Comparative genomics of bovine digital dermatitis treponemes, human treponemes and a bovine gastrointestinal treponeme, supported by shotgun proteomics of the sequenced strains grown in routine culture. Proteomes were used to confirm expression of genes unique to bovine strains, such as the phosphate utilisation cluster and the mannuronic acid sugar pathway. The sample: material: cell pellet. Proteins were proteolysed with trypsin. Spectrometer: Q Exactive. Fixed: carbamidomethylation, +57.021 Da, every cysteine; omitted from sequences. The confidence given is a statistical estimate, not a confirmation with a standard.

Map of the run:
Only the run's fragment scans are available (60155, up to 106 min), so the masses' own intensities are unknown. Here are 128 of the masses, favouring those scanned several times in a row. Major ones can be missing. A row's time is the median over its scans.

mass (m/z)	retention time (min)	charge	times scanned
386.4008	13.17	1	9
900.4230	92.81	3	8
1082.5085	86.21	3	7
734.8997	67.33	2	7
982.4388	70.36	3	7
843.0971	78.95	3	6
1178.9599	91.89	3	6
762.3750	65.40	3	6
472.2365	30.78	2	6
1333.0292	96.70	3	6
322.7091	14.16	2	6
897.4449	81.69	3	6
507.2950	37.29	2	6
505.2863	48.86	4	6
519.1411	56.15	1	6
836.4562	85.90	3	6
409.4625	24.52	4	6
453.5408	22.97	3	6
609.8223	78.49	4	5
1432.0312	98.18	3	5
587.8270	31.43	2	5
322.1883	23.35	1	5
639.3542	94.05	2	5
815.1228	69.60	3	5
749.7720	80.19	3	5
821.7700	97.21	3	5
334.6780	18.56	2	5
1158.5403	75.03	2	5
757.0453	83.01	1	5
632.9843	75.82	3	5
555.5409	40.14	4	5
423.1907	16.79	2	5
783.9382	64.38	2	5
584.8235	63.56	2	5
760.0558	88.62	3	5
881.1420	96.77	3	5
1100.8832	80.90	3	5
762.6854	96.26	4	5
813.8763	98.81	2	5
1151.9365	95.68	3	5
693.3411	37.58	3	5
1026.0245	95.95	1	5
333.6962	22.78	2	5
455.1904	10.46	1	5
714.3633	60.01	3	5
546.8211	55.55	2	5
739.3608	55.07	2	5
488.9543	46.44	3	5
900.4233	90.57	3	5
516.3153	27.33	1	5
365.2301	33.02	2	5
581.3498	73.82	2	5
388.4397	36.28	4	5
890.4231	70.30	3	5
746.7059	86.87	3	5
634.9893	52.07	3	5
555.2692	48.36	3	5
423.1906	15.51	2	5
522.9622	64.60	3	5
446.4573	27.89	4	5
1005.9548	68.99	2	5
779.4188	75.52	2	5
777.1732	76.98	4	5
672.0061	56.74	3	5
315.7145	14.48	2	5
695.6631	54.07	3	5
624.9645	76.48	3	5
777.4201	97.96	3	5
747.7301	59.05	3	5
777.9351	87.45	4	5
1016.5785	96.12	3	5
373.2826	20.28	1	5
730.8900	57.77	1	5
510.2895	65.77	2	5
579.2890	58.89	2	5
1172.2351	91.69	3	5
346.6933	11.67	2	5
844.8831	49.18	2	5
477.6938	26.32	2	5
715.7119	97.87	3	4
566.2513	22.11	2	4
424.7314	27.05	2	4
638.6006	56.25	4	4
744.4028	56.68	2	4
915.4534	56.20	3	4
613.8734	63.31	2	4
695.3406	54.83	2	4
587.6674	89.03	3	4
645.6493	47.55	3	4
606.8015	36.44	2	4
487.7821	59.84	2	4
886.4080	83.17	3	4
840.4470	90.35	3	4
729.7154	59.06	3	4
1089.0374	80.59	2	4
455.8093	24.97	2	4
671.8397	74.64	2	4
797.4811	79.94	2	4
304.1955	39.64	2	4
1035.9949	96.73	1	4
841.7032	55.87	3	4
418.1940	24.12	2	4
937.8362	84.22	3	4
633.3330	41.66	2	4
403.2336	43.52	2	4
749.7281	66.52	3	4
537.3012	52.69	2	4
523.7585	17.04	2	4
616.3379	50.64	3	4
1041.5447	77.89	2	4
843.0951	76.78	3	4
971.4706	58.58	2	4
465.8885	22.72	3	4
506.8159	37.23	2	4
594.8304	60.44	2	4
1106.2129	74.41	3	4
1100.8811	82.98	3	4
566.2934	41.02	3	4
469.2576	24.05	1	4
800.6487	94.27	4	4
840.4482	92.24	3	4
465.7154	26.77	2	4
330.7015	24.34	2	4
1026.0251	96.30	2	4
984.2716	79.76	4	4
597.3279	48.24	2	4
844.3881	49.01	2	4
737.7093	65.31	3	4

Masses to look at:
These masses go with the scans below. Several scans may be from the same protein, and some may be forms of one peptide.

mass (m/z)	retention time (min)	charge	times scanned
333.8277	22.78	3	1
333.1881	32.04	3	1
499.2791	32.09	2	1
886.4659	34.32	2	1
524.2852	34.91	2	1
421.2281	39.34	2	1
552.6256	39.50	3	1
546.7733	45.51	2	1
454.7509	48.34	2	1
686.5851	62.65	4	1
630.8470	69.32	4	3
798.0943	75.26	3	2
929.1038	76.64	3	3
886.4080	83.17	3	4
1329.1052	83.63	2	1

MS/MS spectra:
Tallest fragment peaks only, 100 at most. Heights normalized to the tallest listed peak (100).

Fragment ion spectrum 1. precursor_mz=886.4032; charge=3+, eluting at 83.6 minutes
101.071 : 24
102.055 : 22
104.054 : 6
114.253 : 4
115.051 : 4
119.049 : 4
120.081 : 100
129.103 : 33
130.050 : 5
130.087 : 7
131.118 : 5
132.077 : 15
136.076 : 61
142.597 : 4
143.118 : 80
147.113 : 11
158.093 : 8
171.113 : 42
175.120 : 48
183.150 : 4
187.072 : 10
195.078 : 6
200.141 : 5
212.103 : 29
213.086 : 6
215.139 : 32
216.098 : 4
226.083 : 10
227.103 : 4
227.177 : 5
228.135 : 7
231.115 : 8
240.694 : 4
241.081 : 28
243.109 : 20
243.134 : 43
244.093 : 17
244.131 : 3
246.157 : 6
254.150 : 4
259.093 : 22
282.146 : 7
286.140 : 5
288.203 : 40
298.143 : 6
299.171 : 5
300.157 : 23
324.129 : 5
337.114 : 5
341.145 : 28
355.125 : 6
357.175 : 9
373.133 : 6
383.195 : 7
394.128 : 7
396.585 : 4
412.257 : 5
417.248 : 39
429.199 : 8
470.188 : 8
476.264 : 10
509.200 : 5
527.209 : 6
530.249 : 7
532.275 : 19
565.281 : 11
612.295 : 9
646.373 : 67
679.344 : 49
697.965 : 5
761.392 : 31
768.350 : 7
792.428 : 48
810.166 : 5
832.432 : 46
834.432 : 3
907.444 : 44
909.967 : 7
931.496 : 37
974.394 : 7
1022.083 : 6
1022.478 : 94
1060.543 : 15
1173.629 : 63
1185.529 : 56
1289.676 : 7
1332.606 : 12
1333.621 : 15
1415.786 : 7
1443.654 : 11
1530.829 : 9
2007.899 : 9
Likeliest peptide: GIEEEPNEEGLQFYDDLFDELR
Conf.: high
Fragment matches: 101.07 Imm-Q, 102.06 Imm-E, 120.08 Imm-F, 136.08 Imm-Y, 143.12 a_2, 158.09 y_1-NH3, 171.11 b_2, 175.12 y_1, 187.07 int. EG, 212.10 int. PN, 216.10 int. NE-CO, 226.08 int. NE-H2O, 227.10 int. EP, 241.08 int. EE-H2O, 244.09 int. NE, 259.09 int. EE, 282.15 b_3-H2O, 288.20 y_2, 299.17 int. GLQ, 300.16 b_3, 341.15 int. EPN, 355.13 int. NEE-H2O, 373.13 int. NEE, 394.13 int. YDD, 417.25 y_3, 429.20 b_4, 470.19 int. EEPN, 527.21 int. PNEEG, 532.28 y_4, 679.34 y_5, 792.43 y_6, 907.44 y_7, 1022.48 y_8, 1332.61 y_10, 1443.65 y_11-NH3
Probably co-isolated: IENQEGLDNIDKILEVADGIMVAR, 3+, precursor 885.80. Ions: 243.13 b_2, 246.16 y_2, 357.18 b_3, 476.26 y_4, 646.37 y_6, 832.43 y_8, 1060.54 y_10, 1173.63 y_11

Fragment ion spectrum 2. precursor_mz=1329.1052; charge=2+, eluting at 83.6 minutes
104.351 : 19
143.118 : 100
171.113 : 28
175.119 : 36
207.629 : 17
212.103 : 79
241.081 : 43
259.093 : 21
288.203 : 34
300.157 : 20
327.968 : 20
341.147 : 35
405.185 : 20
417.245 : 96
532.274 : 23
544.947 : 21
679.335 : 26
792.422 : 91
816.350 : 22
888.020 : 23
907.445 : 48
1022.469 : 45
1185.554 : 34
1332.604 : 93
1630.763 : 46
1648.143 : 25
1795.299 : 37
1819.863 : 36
Same neutral mass as scan 1, in a different charge state and at about the same time. Recurring here: scan 1's y_2, y_3, y_4, y_5, y_6, y_7, y_8 and y_10.
Likeliest peptide: GIEEEPNEEGLQFYDDLFDELR
Conf.: high
Fragment matches: 143.12 a_2, 171.11 b_2, 175.12 y_1, 212.10 int. PN, 241.08 int. EE-H2O, 259.09 int. EE, 288.20 y_2, 300.16 b_3, 341.15 int. EPN, 417.25 y_3, 532.27 y_4, 679.34 y_5, 792.42 y_6, 907.45 y_7, 1022.47 y_8, 1185.55 y_9, 1332.60 y_10, 1630.76 y_13

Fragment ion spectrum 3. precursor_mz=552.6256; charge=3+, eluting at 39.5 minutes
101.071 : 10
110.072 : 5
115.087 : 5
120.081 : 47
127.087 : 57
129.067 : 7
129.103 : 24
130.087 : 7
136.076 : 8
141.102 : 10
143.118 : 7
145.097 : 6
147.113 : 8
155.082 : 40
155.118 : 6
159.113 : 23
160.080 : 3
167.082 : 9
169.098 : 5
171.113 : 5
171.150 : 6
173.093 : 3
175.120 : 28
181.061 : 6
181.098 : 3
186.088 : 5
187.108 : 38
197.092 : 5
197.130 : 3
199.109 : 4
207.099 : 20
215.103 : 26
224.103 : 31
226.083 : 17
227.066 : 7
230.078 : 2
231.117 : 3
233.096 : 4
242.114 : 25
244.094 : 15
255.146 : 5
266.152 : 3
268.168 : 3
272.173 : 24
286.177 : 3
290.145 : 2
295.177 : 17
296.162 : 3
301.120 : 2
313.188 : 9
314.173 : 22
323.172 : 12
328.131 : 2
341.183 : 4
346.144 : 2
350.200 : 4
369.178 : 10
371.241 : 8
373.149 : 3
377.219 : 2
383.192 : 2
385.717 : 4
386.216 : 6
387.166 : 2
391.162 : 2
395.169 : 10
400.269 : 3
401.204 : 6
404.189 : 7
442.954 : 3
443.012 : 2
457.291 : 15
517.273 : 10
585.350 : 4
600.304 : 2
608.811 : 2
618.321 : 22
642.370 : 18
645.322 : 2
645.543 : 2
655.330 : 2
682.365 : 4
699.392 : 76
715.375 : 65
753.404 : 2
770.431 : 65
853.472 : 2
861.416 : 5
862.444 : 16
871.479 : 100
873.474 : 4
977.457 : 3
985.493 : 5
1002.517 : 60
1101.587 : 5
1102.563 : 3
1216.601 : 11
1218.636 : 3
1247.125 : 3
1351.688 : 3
Likeliest peptide: GPSVVDVMTAGGQGKPR
Conf.: high
Fragment matches: 101.07 Imm-Q, 127.09 a_2, 129.07 int. AG, 145.10 int. TA-CO, 155.08 b_2, 159.11 int. SV-CO, 169.10 int. SV-H2O, 173.09 int. TA, 175.12 y_1, 186.09 int. GQ, 187.11 int. SV, 215.10 int. VD, 224.10 b_3-H2O, 231.12 int. VM, 233.10 int. MT, 242.11 b_3, 255.15 y_2-NH3, 268.17 int. SVV-H2O, 272.17 y_2, 286.18 int. SVV, 313.19 a_4, 314.17 int. VVD, 323.17 b_4-H2O, 341.18 b_4, 346.14 int. DVM, 350.20 y_7^2+, 385.72 y_8^2+, 400.27 y_3, 401.20 int. SVVD, 457.29 y_4, 585.35 y_5, 600.30 y_12-NH3^2+, 608.81 y_12^2+, 642.37 y_6, 682.37 y_7-NH3, 699.39 y_7, 753.40 y_8-NH3, 770.43 y_8, 853.47 y_9-H2O, 871.48 y_9, 985.49 y_10-NH3, 1002.52 y_10, 1101.59 y_11
Probably co-isolated: QDFPTINDR, 2+, precursor 553.27. Ions: 244.09 b_2, 290.15 y_2, 391.16 b_3, 404.19 y_3, 517.27 y_4, 618.32 y_5, 715.38 y_6, 862.44 y_7

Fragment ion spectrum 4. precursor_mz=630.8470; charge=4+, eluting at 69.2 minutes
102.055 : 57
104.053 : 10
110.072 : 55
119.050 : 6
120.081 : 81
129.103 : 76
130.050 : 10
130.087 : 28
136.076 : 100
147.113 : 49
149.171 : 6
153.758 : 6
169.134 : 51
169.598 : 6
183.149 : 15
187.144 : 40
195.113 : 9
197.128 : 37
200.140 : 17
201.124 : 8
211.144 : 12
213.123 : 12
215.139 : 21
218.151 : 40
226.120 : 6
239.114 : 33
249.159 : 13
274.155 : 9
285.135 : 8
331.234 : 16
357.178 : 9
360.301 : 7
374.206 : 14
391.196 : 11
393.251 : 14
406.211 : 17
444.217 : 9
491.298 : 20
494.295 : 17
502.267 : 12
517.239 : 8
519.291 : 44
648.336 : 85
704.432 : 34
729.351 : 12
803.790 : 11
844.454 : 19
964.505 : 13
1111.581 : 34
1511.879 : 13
Likeliest peptide: KYNIEPVITITHFEMPLYLAK
Conf.: high
Fragment matches: 102.06 Imm-E, 104.05 Imm-M, 110.07 Imm-H, 120.08 Imm-F, 129.10 y_1-H2O, 130.09 y_1-NH3, 136.08 Imm-Y, 147.11 y_1, 169.13 int. PV-CO, 183.15 int. PL-CO, 187.14 int. IT-CO, 197.13 int. PV, 200.14 y_2-H2O, 201.12 y_2-NH3, 211.14 int. PL, 215.14 int. IT, 218.15 y_2, 239.11 int. TH, 274.16 b_2-H2O, 285.14 int. HF, 331.23 y_3, 357.18 int. NIE, 374.21 int. PLY, 391.20 int. YNI, 406.21 b_3, 491.30 a_4, 494.30 y_4, 502.27 b_4-NH3, 519.29 b_4, 648.34 b_5, 704.43 y_6, 844.45 b_7, 964.51 y_8, 1111.58 y_9

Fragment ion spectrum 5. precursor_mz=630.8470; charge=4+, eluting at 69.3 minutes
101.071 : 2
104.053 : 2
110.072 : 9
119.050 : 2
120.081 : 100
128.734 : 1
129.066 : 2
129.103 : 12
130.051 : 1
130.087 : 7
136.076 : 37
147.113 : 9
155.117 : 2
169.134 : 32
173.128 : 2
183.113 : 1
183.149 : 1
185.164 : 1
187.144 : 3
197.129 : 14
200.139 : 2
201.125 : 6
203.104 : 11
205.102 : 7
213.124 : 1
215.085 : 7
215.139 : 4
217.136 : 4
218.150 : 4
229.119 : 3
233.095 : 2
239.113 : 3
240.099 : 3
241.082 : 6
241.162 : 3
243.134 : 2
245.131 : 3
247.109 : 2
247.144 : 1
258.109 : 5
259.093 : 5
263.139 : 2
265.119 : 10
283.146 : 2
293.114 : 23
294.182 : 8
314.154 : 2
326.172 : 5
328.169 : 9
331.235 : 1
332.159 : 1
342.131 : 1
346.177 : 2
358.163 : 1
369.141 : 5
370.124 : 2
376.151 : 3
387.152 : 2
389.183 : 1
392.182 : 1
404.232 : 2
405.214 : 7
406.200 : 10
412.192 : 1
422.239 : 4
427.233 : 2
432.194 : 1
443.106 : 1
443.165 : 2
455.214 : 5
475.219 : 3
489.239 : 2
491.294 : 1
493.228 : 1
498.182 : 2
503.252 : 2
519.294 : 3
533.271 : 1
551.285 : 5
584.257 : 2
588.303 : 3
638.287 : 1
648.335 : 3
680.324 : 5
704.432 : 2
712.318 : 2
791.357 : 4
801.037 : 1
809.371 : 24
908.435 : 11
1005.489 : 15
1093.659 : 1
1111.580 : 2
Same precursor as scan 4 and at about the same time. Shared peaks include scan 4's b_4, b_5, y_1, y_2, y_3, y_6 and y_9.
Likeliest peptide: KYNIEPVITITHFEMPLYLAK
Conf.: fairly high
Fragment matches: 104.05 Imm-M, 110.07 Imm-H, 120.08 Imm-F, 129.10 y_1-H2O, 130.09 y_1-NH3, 136.08 Imm-Y, 147.11 y_1, 200.14 y_2-H2O, 201.13 y_2-NH3, 218.15 y_2, 326.17 int. EPV, 331.24 y_3, 389.18 b_3-NH3, 519.29 b_4, 648.34 b_5, 704.43 y_6, 1111.58 y_9
Probably co-isolated: YELMTVFPVEEEQFK, 3+, precursor 630.31. Ions: 293.11 b_2, 294.18 y_2, 406.20 b_3, 422.24 y_3, 551.29 y_4, 638.29 b_5, 680.32 y_5, 809.37 y_6, 908.44 y_7, 1005.49 y_8

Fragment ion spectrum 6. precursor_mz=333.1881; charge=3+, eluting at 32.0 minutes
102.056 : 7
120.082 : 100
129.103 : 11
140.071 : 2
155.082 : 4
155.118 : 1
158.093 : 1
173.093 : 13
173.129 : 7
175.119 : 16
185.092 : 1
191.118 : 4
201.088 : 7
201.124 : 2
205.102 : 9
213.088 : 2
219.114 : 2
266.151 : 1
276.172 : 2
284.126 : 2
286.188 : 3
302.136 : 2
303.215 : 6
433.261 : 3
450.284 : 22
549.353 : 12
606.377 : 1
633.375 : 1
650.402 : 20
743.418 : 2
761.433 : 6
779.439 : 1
Likeliest peptide: FAETVFKR
Conf.: high
Fragment matches: 102.06 Imm-E, 120.08 Imm-F, 158.09 y_1-NH3, 173.09 int. AE-CO, 173.13 int. TV-CO, 175.12 y_1, 191.12 a_2, 201.09 int. AE, 201.12 int. TV, 219.11 b_2, 276.17 int. FK, 284.13 int. AET-H2O, 286.19 y_2-NH3, 302.14 int. AET, 303.22 y_2, 433.26 y_3-NH3, 450.28 y_3, 549.35 y_4, 633.38 y_5-NH3, 650.40 y_5, 761.43 y_6-H2O, 779.44 y_6

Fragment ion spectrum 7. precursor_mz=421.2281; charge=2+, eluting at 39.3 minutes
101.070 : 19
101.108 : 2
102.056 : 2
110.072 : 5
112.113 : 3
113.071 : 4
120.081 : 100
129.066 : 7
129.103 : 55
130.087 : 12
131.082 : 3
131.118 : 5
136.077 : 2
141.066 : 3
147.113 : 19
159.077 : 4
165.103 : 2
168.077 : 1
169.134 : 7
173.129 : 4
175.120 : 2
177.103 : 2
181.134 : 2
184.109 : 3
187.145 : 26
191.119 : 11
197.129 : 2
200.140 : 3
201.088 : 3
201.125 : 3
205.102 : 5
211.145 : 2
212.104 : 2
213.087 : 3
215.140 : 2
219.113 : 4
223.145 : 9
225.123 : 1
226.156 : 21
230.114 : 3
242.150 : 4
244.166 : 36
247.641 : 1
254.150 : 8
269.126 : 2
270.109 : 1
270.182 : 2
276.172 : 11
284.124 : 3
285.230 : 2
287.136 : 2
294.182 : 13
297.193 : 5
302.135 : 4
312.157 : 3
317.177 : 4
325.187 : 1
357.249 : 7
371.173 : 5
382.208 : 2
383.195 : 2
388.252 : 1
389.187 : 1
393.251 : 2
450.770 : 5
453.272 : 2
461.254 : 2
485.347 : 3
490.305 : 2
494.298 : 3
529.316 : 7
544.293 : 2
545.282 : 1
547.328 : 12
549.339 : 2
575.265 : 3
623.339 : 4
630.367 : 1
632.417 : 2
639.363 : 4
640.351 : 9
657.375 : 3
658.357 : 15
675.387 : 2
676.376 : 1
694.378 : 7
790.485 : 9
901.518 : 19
Compared with scan 6, this peptide measures about 156.10 Da lighter. Recurring here: scan 6's b_2. Moved by the same mass: scan 6's y_2 to 147.11 (y_1 here), y_3 to 294.18 (y_2 here), y_4 to 393.25 (y_3 here), y_5 to 494.30 (y_4 here), y_6 to 623.34 (y_5 here).
Likeliest peptide: FAETVFK
Conf.: high
Fragment matches: 101.11 Imm-K, 102.06 Imm-E, 120.08 Imm-F, 129.10 y_1-H2O, 130.09 y_1-NH3, 147.11 y_1, 191.12 a_2, 219.11 b_2, 276.17 y_2-H2O, 284.12 int. AET-H2O, 294.18 y_2, 302.14 int. AET, 393.25 y_3, 494.30 y_4, 623.34 y_5, 694.38 y_6
Probably co-isolated: AGTIQGTFKLPK, 3+, precursor 420.92. Ions: 129.07 b_2, 230.11 b_3, 244.17 y_2, 357.25 y_3, 485.35 y_4, 632.42 y_5, 790.49 y_7

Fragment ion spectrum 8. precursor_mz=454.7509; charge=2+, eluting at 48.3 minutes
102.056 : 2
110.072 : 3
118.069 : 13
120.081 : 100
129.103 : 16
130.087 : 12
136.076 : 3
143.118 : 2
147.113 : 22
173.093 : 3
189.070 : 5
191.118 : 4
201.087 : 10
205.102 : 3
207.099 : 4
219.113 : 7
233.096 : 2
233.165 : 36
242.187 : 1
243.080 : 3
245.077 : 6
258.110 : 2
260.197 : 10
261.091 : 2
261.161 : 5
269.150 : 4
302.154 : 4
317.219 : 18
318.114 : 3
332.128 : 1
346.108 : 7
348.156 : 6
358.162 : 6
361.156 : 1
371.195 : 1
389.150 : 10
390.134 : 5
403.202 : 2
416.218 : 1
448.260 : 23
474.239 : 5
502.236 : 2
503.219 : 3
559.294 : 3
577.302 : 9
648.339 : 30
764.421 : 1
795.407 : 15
Likeliest peptide: LFAEMGLK
Conf.: high
Fragment matches: 102.06 Imm-E, 120.08 Imm-F, 129.10 y_1-H2O, 130.09 y_1-NH3, 147.11 y_1, 173.09 int. AE-CO, 189.07 int. MG, 191.12 int. FA-CO, 201.09 int. AE, 219.11 int. FA, 233.10 int. EM-CO, 233.17 a_2, 242.19 y_2-H2O, 243.08 int. EM-H2O, 260.20 y_2, 261.09 int. EM, 261.16 b_2, 302.15 int. MGL, 317.22 y_3, 318.11 int. EMG, 332.13 int. AEM, 348.16 int. FAE, 389.15 int. AEMG, 448.26 y_4, 559.29 y_5-H2O, 577.30 y_5, 648.34 y_6, 795.41 y_7

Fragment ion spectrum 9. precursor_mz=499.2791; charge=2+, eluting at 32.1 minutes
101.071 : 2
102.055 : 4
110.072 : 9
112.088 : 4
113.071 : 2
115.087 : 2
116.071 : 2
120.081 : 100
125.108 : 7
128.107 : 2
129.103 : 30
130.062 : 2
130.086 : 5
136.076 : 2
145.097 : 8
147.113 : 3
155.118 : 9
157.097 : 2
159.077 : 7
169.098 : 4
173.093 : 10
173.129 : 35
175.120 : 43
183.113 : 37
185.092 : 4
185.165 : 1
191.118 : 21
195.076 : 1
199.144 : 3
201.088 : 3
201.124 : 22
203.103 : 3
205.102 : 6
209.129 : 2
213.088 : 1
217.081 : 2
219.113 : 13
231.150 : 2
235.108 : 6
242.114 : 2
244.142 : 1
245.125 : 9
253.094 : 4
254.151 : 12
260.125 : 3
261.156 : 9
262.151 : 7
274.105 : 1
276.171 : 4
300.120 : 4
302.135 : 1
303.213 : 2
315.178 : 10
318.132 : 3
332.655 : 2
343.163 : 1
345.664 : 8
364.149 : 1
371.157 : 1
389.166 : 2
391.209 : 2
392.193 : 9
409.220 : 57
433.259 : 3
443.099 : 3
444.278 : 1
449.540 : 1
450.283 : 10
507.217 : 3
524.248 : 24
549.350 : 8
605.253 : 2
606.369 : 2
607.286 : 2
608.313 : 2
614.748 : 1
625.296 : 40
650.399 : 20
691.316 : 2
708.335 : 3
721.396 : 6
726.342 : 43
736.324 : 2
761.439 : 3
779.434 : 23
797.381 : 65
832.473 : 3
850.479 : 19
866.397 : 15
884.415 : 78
Same neutral mass as scan 6, in a different charge state and at about the same time. Recurring here: scan 6's b_2, y_1, y_2, y_3, y_4, y_5 and y_6.
Likeliest peptide: FAETVFKR
Conf.: high
Fragment matches: 102.06 Imm-E, 112.09 Imm-R-NH3, 120.08 Imm-F, 175.12 y_1, 191.12 a_2, 219.11 b_2, 302.14 int. AET, 303.21 y_2, 433.26 y_3-NH3, 450.28 y_3, 549.35 y_4, 650.40 y_5, 761.44 y_6-H2O, 779.43 y_6, 832.47 y_7-H2O, 850.48 y_7
Probably co-isolated: LSATTDFSR, 2+, precursor 499.25. Ions: 201.12 b_2, 262.15 y_2, 409.22 y_3, 524.25 y_4, 625.30 y_5, 726.34 y_6, 797.38 y_7, 884.42 y_8

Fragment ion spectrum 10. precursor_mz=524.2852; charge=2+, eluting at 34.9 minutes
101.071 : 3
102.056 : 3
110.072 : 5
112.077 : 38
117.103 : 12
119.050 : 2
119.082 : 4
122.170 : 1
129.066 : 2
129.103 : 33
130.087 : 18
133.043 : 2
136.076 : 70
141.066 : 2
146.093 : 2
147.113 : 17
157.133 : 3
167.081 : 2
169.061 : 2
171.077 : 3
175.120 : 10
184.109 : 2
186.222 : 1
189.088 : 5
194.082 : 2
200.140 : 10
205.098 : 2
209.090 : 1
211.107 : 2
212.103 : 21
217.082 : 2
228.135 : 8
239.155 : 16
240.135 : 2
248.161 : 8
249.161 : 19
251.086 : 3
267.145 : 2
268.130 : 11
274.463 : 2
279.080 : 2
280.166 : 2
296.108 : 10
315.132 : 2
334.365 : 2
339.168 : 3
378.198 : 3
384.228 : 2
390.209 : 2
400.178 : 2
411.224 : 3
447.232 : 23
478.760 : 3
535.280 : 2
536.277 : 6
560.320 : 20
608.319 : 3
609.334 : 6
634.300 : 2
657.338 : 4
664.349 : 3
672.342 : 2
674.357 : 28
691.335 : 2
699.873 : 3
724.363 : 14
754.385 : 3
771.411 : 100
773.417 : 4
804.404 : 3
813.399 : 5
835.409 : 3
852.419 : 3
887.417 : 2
Likeliest peptide: LYPNIGNTR
Conf.: high
Fragment matches: 136.08 Imm-Y, 175.12 y_1, 184.11 int. PN-CO, 200.14 int. NI-CO, 212.10 int. PN, 228.14 int. NI, 249.16 a_2, 390.21 y_3, 447.23 y_4, 560.32 y_5, 657.34 y_6-NH3, 674.36 y_6, 754.39 b_7-H2O, 771.41 y_7

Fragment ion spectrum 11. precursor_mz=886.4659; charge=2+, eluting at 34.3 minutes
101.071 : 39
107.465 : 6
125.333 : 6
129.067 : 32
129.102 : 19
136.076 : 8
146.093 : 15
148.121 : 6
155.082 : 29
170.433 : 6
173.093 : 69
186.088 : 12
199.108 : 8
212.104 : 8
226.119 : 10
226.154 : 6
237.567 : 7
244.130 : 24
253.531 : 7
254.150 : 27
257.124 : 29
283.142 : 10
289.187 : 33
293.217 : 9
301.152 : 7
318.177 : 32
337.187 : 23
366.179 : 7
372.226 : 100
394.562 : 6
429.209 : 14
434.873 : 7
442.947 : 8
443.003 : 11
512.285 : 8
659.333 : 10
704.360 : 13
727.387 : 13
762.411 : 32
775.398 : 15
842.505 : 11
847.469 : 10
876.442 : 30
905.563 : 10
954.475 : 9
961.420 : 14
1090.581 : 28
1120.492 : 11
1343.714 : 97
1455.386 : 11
Likeliest peptide: TAAGQPGVTLTASSGTPGAK
Conf.: fairly high
Fragment matches: 101.07 Imm-Q, 129.07 int. AG, 129.10 y_1-H2O, 155.08 b_2-H2O, 173.09 b_2, 186.09 int. GQ, 199.11 int. TP, 226.12 b_3-H2O, 244.13 b_3, 254.15 int. PGV, 257.12 int. AGQ, 283.14 b_4-H2O, 301.15 b_4, 372.23 y_4, 429.21 b_5, 512.29 y_6-H2O, 704.36 y_8, 727.39 y_16-H2O^2+, 775.40 y_9, 876.44 y_10, 1090.58 y_12, 1343.71 y_15

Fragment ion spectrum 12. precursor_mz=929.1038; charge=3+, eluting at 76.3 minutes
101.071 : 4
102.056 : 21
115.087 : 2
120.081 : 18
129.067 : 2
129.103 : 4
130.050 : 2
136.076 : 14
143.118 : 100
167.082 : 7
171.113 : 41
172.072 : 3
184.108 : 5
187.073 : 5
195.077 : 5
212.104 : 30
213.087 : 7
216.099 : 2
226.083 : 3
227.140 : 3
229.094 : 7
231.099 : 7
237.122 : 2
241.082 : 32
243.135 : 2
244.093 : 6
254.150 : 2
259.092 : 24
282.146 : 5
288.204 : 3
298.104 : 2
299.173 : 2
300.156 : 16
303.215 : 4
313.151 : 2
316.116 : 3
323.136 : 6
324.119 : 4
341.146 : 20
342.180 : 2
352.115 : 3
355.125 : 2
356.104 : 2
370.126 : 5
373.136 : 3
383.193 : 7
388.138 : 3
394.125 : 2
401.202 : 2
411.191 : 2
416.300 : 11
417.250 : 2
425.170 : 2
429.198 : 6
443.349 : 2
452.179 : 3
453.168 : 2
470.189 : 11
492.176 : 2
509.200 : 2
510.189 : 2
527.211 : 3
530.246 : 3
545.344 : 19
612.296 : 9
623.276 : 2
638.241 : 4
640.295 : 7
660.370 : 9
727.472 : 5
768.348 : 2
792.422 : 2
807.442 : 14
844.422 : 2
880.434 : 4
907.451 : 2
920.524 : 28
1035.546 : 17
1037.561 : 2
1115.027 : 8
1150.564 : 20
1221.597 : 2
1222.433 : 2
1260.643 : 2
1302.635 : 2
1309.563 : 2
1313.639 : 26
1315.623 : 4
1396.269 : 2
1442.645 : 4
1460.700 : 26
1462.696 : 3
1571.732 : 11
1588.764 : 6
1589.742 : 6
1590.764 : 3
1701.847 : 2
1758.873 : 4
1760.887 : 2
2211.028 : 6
Relative to scan 2, the neutral mass is about 128.09 Da heavier. The peaks in common include that scan's b_2 and b_3. Shifted by that mass: that scan's y_1 to 303.22 (y_2 here), y_2 to 416.30 (y_3 here), y_3 to 545.34 (y_4 here), y_4 to 660.37 (y_5 here), y_5 to 807.44 (y_6 here).
Likeliest peptide: GIEEEPNEEGLQFYDDLFDELRK
Conf.: high
Fragment matches: 101.07 Imm-Q, 102.06 Imm-E, 120.08 Imm-F, 129.10 y_1-H2O, 136.08 Imm-Y, 143.12 a_2, 171.11 b_2, 184.11 int. PN-CO, 187.07 int. EG, 212.10 int. PN, 216.10 int. NE-CO, 226.08 int. NE-H2O, 231.10 int. EE-CO, 241.08 int. EE-H2O, 243.14 int. IE, 244.09 int. NE, 259.09 int. EE, 282.15 b_3-H2O, 298.10 int. EEG-H2O, 299.17 int. GLQ, 300.16 b_3, 303.22 y_2, 316.12 int. EEG, 323.14 int. EPN-H2O, 341.15 int. EPN, 355.13 int. NEE-H2O, 370.13 int. EEE-H2O, 373.14 int. NEE, 388.14 int. EEE, 394.13 int. YDD, 401.20 a_4, 411.19 b_4-H2O, 416.30 y_3, 429.20 b_4, 470.19 int. EEPN, 527.21 int. PNEEG, 545.34 y_4, 640.30 int. PNEEGL, 660.37 y_5, 807.44 y_6, 920.52 y_7, 1035.55 y_8, 1150.56 y_9, 1313.64 y_10, 1460.70 y_11, 1571.73 y_12-NH3, 1588.76 y_12, 1701.85 y_13, 1758.87 y_14, 2211.03 y_18-NH3

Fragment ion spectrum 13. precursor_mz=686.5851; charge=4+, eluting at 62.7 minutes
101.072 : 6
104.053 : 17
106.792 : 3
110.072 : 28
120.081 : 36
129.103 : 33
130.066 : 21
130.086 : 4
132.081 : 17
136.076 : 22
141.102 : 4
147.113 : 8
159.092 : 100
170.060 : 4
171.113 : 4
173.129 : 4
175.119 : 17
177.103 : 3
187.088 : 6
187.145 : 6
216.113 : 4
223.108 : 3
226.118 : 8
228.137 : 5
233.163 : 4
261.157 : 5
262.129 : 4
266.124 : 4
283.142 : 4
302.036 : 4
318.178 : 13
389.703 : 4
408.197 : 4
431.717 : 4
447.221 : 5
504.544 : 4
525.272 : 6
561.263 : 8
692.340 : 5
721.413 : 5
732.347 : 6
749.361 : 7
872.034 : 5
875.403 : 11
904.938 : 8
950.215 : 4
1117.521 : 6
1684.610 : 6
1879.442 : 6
Likeliest peptide: MNKDFLWGGAVAAHQLEGAWNEGNK
Conf.: fairly high
Fragment matches: 101.07 Imm-Q, 104.05 Imm-M, 110.07 Imm-H, 120.08 Imm-F, 129.10 y_1-H2O, 130.09 y_1-NH3, 147.11 y_1, 159.09 Imm-W, 171.11 int. AV, 261.16 y_2, 266.12 int. HQ, 318.18 y_3, 408.20 int. AAHQ, 447.22 y_4, 561.26 y_5, 732.35 b_6-NH3, 749.36 b_6, 875.40 y_8, 904.94 y_18^2+, 1117.52 y_10

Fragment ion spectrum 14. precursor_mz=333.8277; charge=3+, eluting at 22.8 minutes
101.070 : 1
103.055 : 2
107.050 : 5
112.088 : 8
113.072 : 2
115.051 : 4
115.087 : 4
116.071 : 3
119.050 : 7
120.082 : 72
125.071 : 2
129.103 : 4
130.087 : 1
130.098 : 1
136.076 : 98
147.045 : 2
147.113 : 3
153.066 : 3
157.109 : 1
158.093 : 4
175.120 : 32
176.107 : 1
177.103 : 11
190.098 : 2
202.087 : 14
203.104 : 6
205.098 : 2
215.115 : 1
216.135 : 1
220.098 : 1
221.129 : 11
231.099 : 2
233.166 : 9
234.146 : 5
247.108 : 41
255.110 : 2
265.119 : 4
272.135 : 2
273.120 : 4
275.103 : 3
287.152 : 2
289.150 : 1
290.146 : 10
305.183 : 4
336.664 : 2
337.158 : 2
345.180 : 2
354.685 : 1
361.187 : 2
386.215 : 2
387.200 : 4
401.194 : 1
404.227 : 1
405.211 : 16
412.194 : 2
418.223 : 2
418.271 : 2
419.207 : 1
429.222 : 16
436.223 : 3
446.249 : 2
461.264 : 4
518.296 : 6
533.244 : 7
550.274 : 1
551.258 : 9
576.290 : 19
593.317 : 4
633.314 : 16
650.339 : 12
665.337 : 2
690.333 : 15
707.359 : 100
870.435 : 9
Likeliest peptide: EYGGFRDR
Conf.: high
Fragment matches: 112.09 Imm-R-NH3, 115.05 int. GG, 120.08 Imm-F, 136.08 Imm-Y, 157.11 y_1-H2O, 158.09 y_1-NH3, 175.12 y_1, 177.10 int. GF-CO, 205.10 int. GF, 215.12 y_3-NH3^2+, 265.12 a_2, 272.14 y_2-H2O, 273.12 y_2-NH3, 275.10 b_2-H2O, 290.15 y_2, 345.18 y_6-H2O^2+, 418.22 int. GGFR, 419.21 int. FRD, 429.22 y_3-NH3, 446.25 y_3, 576.29 y_4-NH3, 593.32 y_4, 633.31 y_5-NH3, 650.34 y_5, 690.33 y_6-NH3, 707.36 y_6

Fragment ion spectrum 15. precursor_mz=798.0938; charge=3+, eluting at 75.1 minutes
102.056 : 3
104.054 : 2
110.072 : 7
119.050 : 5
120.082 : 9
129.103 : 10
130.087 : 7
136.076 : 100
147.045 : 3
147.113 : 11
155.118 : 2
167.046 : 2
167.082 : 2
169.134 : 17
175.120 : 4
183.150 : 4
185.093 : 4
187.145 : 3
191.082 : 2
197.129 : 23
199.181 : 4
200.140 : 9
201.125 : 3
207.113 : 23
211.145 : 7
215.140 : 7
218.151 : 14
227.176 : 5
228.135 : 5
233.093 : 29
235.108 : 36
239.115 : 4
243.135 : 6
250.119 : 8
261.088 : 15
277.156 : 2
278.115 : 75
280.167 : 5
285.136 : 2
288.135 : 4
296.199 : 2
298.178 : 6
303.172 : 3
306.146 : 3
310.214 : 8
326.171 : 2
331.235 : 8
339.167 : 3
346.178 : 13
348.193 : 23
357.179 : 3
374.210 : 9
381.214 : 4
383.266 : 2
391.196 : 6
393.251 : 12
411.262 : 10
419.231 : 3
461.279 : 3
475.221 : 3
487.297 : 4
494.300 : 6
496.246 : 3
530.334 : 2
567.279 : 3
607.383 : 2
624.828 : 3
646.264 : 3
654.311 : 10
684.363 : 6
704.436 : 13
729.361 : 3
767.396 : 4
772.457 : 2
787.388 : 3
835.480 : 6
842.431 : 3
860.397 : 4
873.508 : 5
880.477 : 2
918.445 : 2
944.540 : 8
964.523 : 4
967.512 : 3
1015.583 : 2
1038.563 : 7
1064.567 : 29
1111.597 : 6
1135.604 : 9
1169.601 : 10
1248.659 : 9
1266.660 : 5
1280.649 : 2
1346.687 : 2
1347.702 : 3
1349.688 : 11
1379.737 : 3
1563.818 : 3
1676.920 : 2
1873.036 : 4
Against scan 4, this peptide measures about 128.10 Da lighter. The peaks in common include scan 4's y_1, y_2, y_3, y_4, y_6, y_8 and y_9. Shifted by that mass: that scan's b_3 to 278.12 (b_2 here), b_4 to 391.20 (b_3 here).
Likeliest peptide: YNIEPVITITHFEMPLYLAK
Conf.: high
Fragment matches: 102.06 Imm-E, 104.05 Imm-M, 110.07 Imm-H, 120.08 Imm-F, 129.10 y_1-H2O, 130.09 y_1-NH3, 136.08 Imm-Y, 147.11 y_1, 169.13 int. PV-CO, 183.15 int. PL-CO, 187.15 int. IT-CO, 197.13 int. PV, 200.14 y_2-H2O, 201.13 y_2-NH3, 211.15 int. PL, 215.14 int. IT, 218.15 y_2, 228.14 int. NI, 239.12 int. TH, 243.14 int. IE, 250.12 a_2, 261.09 b_2-NH3, 277.16 int. LY, 278.12 b_2, 285.14 int. HF, 310.21 int. PVI, 326.17 int. EPV, 331.24 y_3, 339.17 int. NIE-H2O, 348.19 int. YLA, 357.18 int. NIE, 374.21 int. PLY, 391.20 b_3, 411.26 int. PVIT, 461.28 int. LYLA, 487.30 int. PLYL, 494.30 y_4, 607.38 y_5, 624.83 y_10^2+, 704.44 y_6, 835.48 y_7, 964.52 y_8, 1111.60 y_9, 1248.66 y_10, 1349.69 y_11, 1563.82 y_13, 1676.92 y_14, 1873.04 y_16

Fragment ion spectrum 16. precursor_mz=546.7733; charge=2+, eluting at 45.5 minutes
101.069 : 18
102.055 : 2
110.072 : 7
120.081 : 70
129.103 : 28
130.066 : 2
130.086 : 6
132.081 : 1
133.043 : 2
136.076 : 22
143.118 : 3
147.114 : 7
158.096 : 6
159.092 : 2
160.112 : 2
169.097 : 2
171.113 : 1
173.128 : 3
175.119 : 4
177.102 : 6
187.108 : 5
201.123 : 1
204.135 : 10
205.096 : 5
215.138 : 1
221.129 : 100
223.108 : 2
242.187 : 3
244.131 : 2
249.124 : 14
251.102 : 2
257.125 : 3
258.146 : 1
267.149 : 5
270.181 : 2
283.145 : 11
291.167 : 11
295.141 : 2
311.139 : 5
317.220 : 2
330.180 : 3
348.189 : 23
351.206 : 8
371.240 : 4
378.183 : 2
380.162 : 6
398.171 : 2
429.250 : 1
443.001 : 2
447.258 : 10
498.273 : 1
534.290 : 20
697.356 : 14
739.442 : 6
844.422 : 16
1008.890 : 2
Likeliest peptide: TFFYSVGSGK
Conf.: high
Fragment matches: 120.08 Imm-F, 129.10 y_1-H2O, 130.09 y_1-NH3, 136.08 Imm-Y, 147.11 y_1, 187.11 y_2-NH3, 204.14 y_2, 221.13 a_2, 223.11 int. YS-CO, 244.13 int. SVG, 249.12 b_2, 251.10 int. YS, 283.15 int. FY-CO, 291.17 y_3, 311.14 int. FY, 330.18 y_4-H2O, 348.19 y_4, 378.18 b_3-H2O, 380.16 int. FYS-H2O, 398.17 int. FYS, 429.25 y_5-H2O, 447.26 y_5, 534.29 y_6, 697.36 y_7, 844.42 y_8

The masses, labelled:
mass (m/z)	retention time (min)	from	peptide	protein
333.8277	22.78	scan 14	EYGGFRDR	bglA
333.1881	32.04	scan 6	FAETVFKR	bglA
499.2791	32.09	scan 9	FAETVFKR	bglA
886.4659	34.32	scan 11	TAAGQPGVTLTASSGTPGAK	Lipoprotein (A0AAE6IS33)
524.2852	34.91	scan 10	LYPNIGNTR	Lipoprotein (A0AAE6IS33)
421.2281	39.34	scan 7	FAETVFK	bglA
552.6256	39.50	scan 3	GPSVVDVMTAGGQGKPR	bglA
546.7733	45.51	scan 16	TFFYSVGSGK	Lipoprotein (A0AAE6IS33)
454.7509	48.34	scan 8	LFAEMGLK	bglA
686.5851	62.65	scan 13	MNKDFLWGGAVAAHQLEGAWNEGNK	bglA
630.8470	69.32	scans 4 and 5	KYNIEPVITITHFEMPLYLAK	bglA
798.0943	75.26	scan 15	YNIEPVITITHFEMPLYLAK	bglA
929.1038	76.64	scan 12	GIEEEPNEEGLQFYDDLFDELRK	bglA
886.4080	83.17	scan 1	GIEEEPNEEGLQFYDDLFDELR	bglA
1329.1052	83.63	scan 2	GIEEEPNEEGLQFYDDLFDELR	bglA

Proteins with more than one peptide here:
- Scans 1, 2, 3, 4, 5, 6, 7, 8, 9, 12, 13, 14 and 15: 10 peptides of 6-phospho-beta-glucosidase (bglA, A0A0B7GVP2, Treponema phagedenis). These scans cover residues 1-42, 72-79, 94-144 and 153-160 of its 477 residues.
- Scans 10, 11 and 16: 3 peptides of Lipoprotein (FUT82_04445, A0AAE6IS33, Treponema phagedenis). These scans cover residues 335-354, 443-451 and 513-522 of its 524 residues.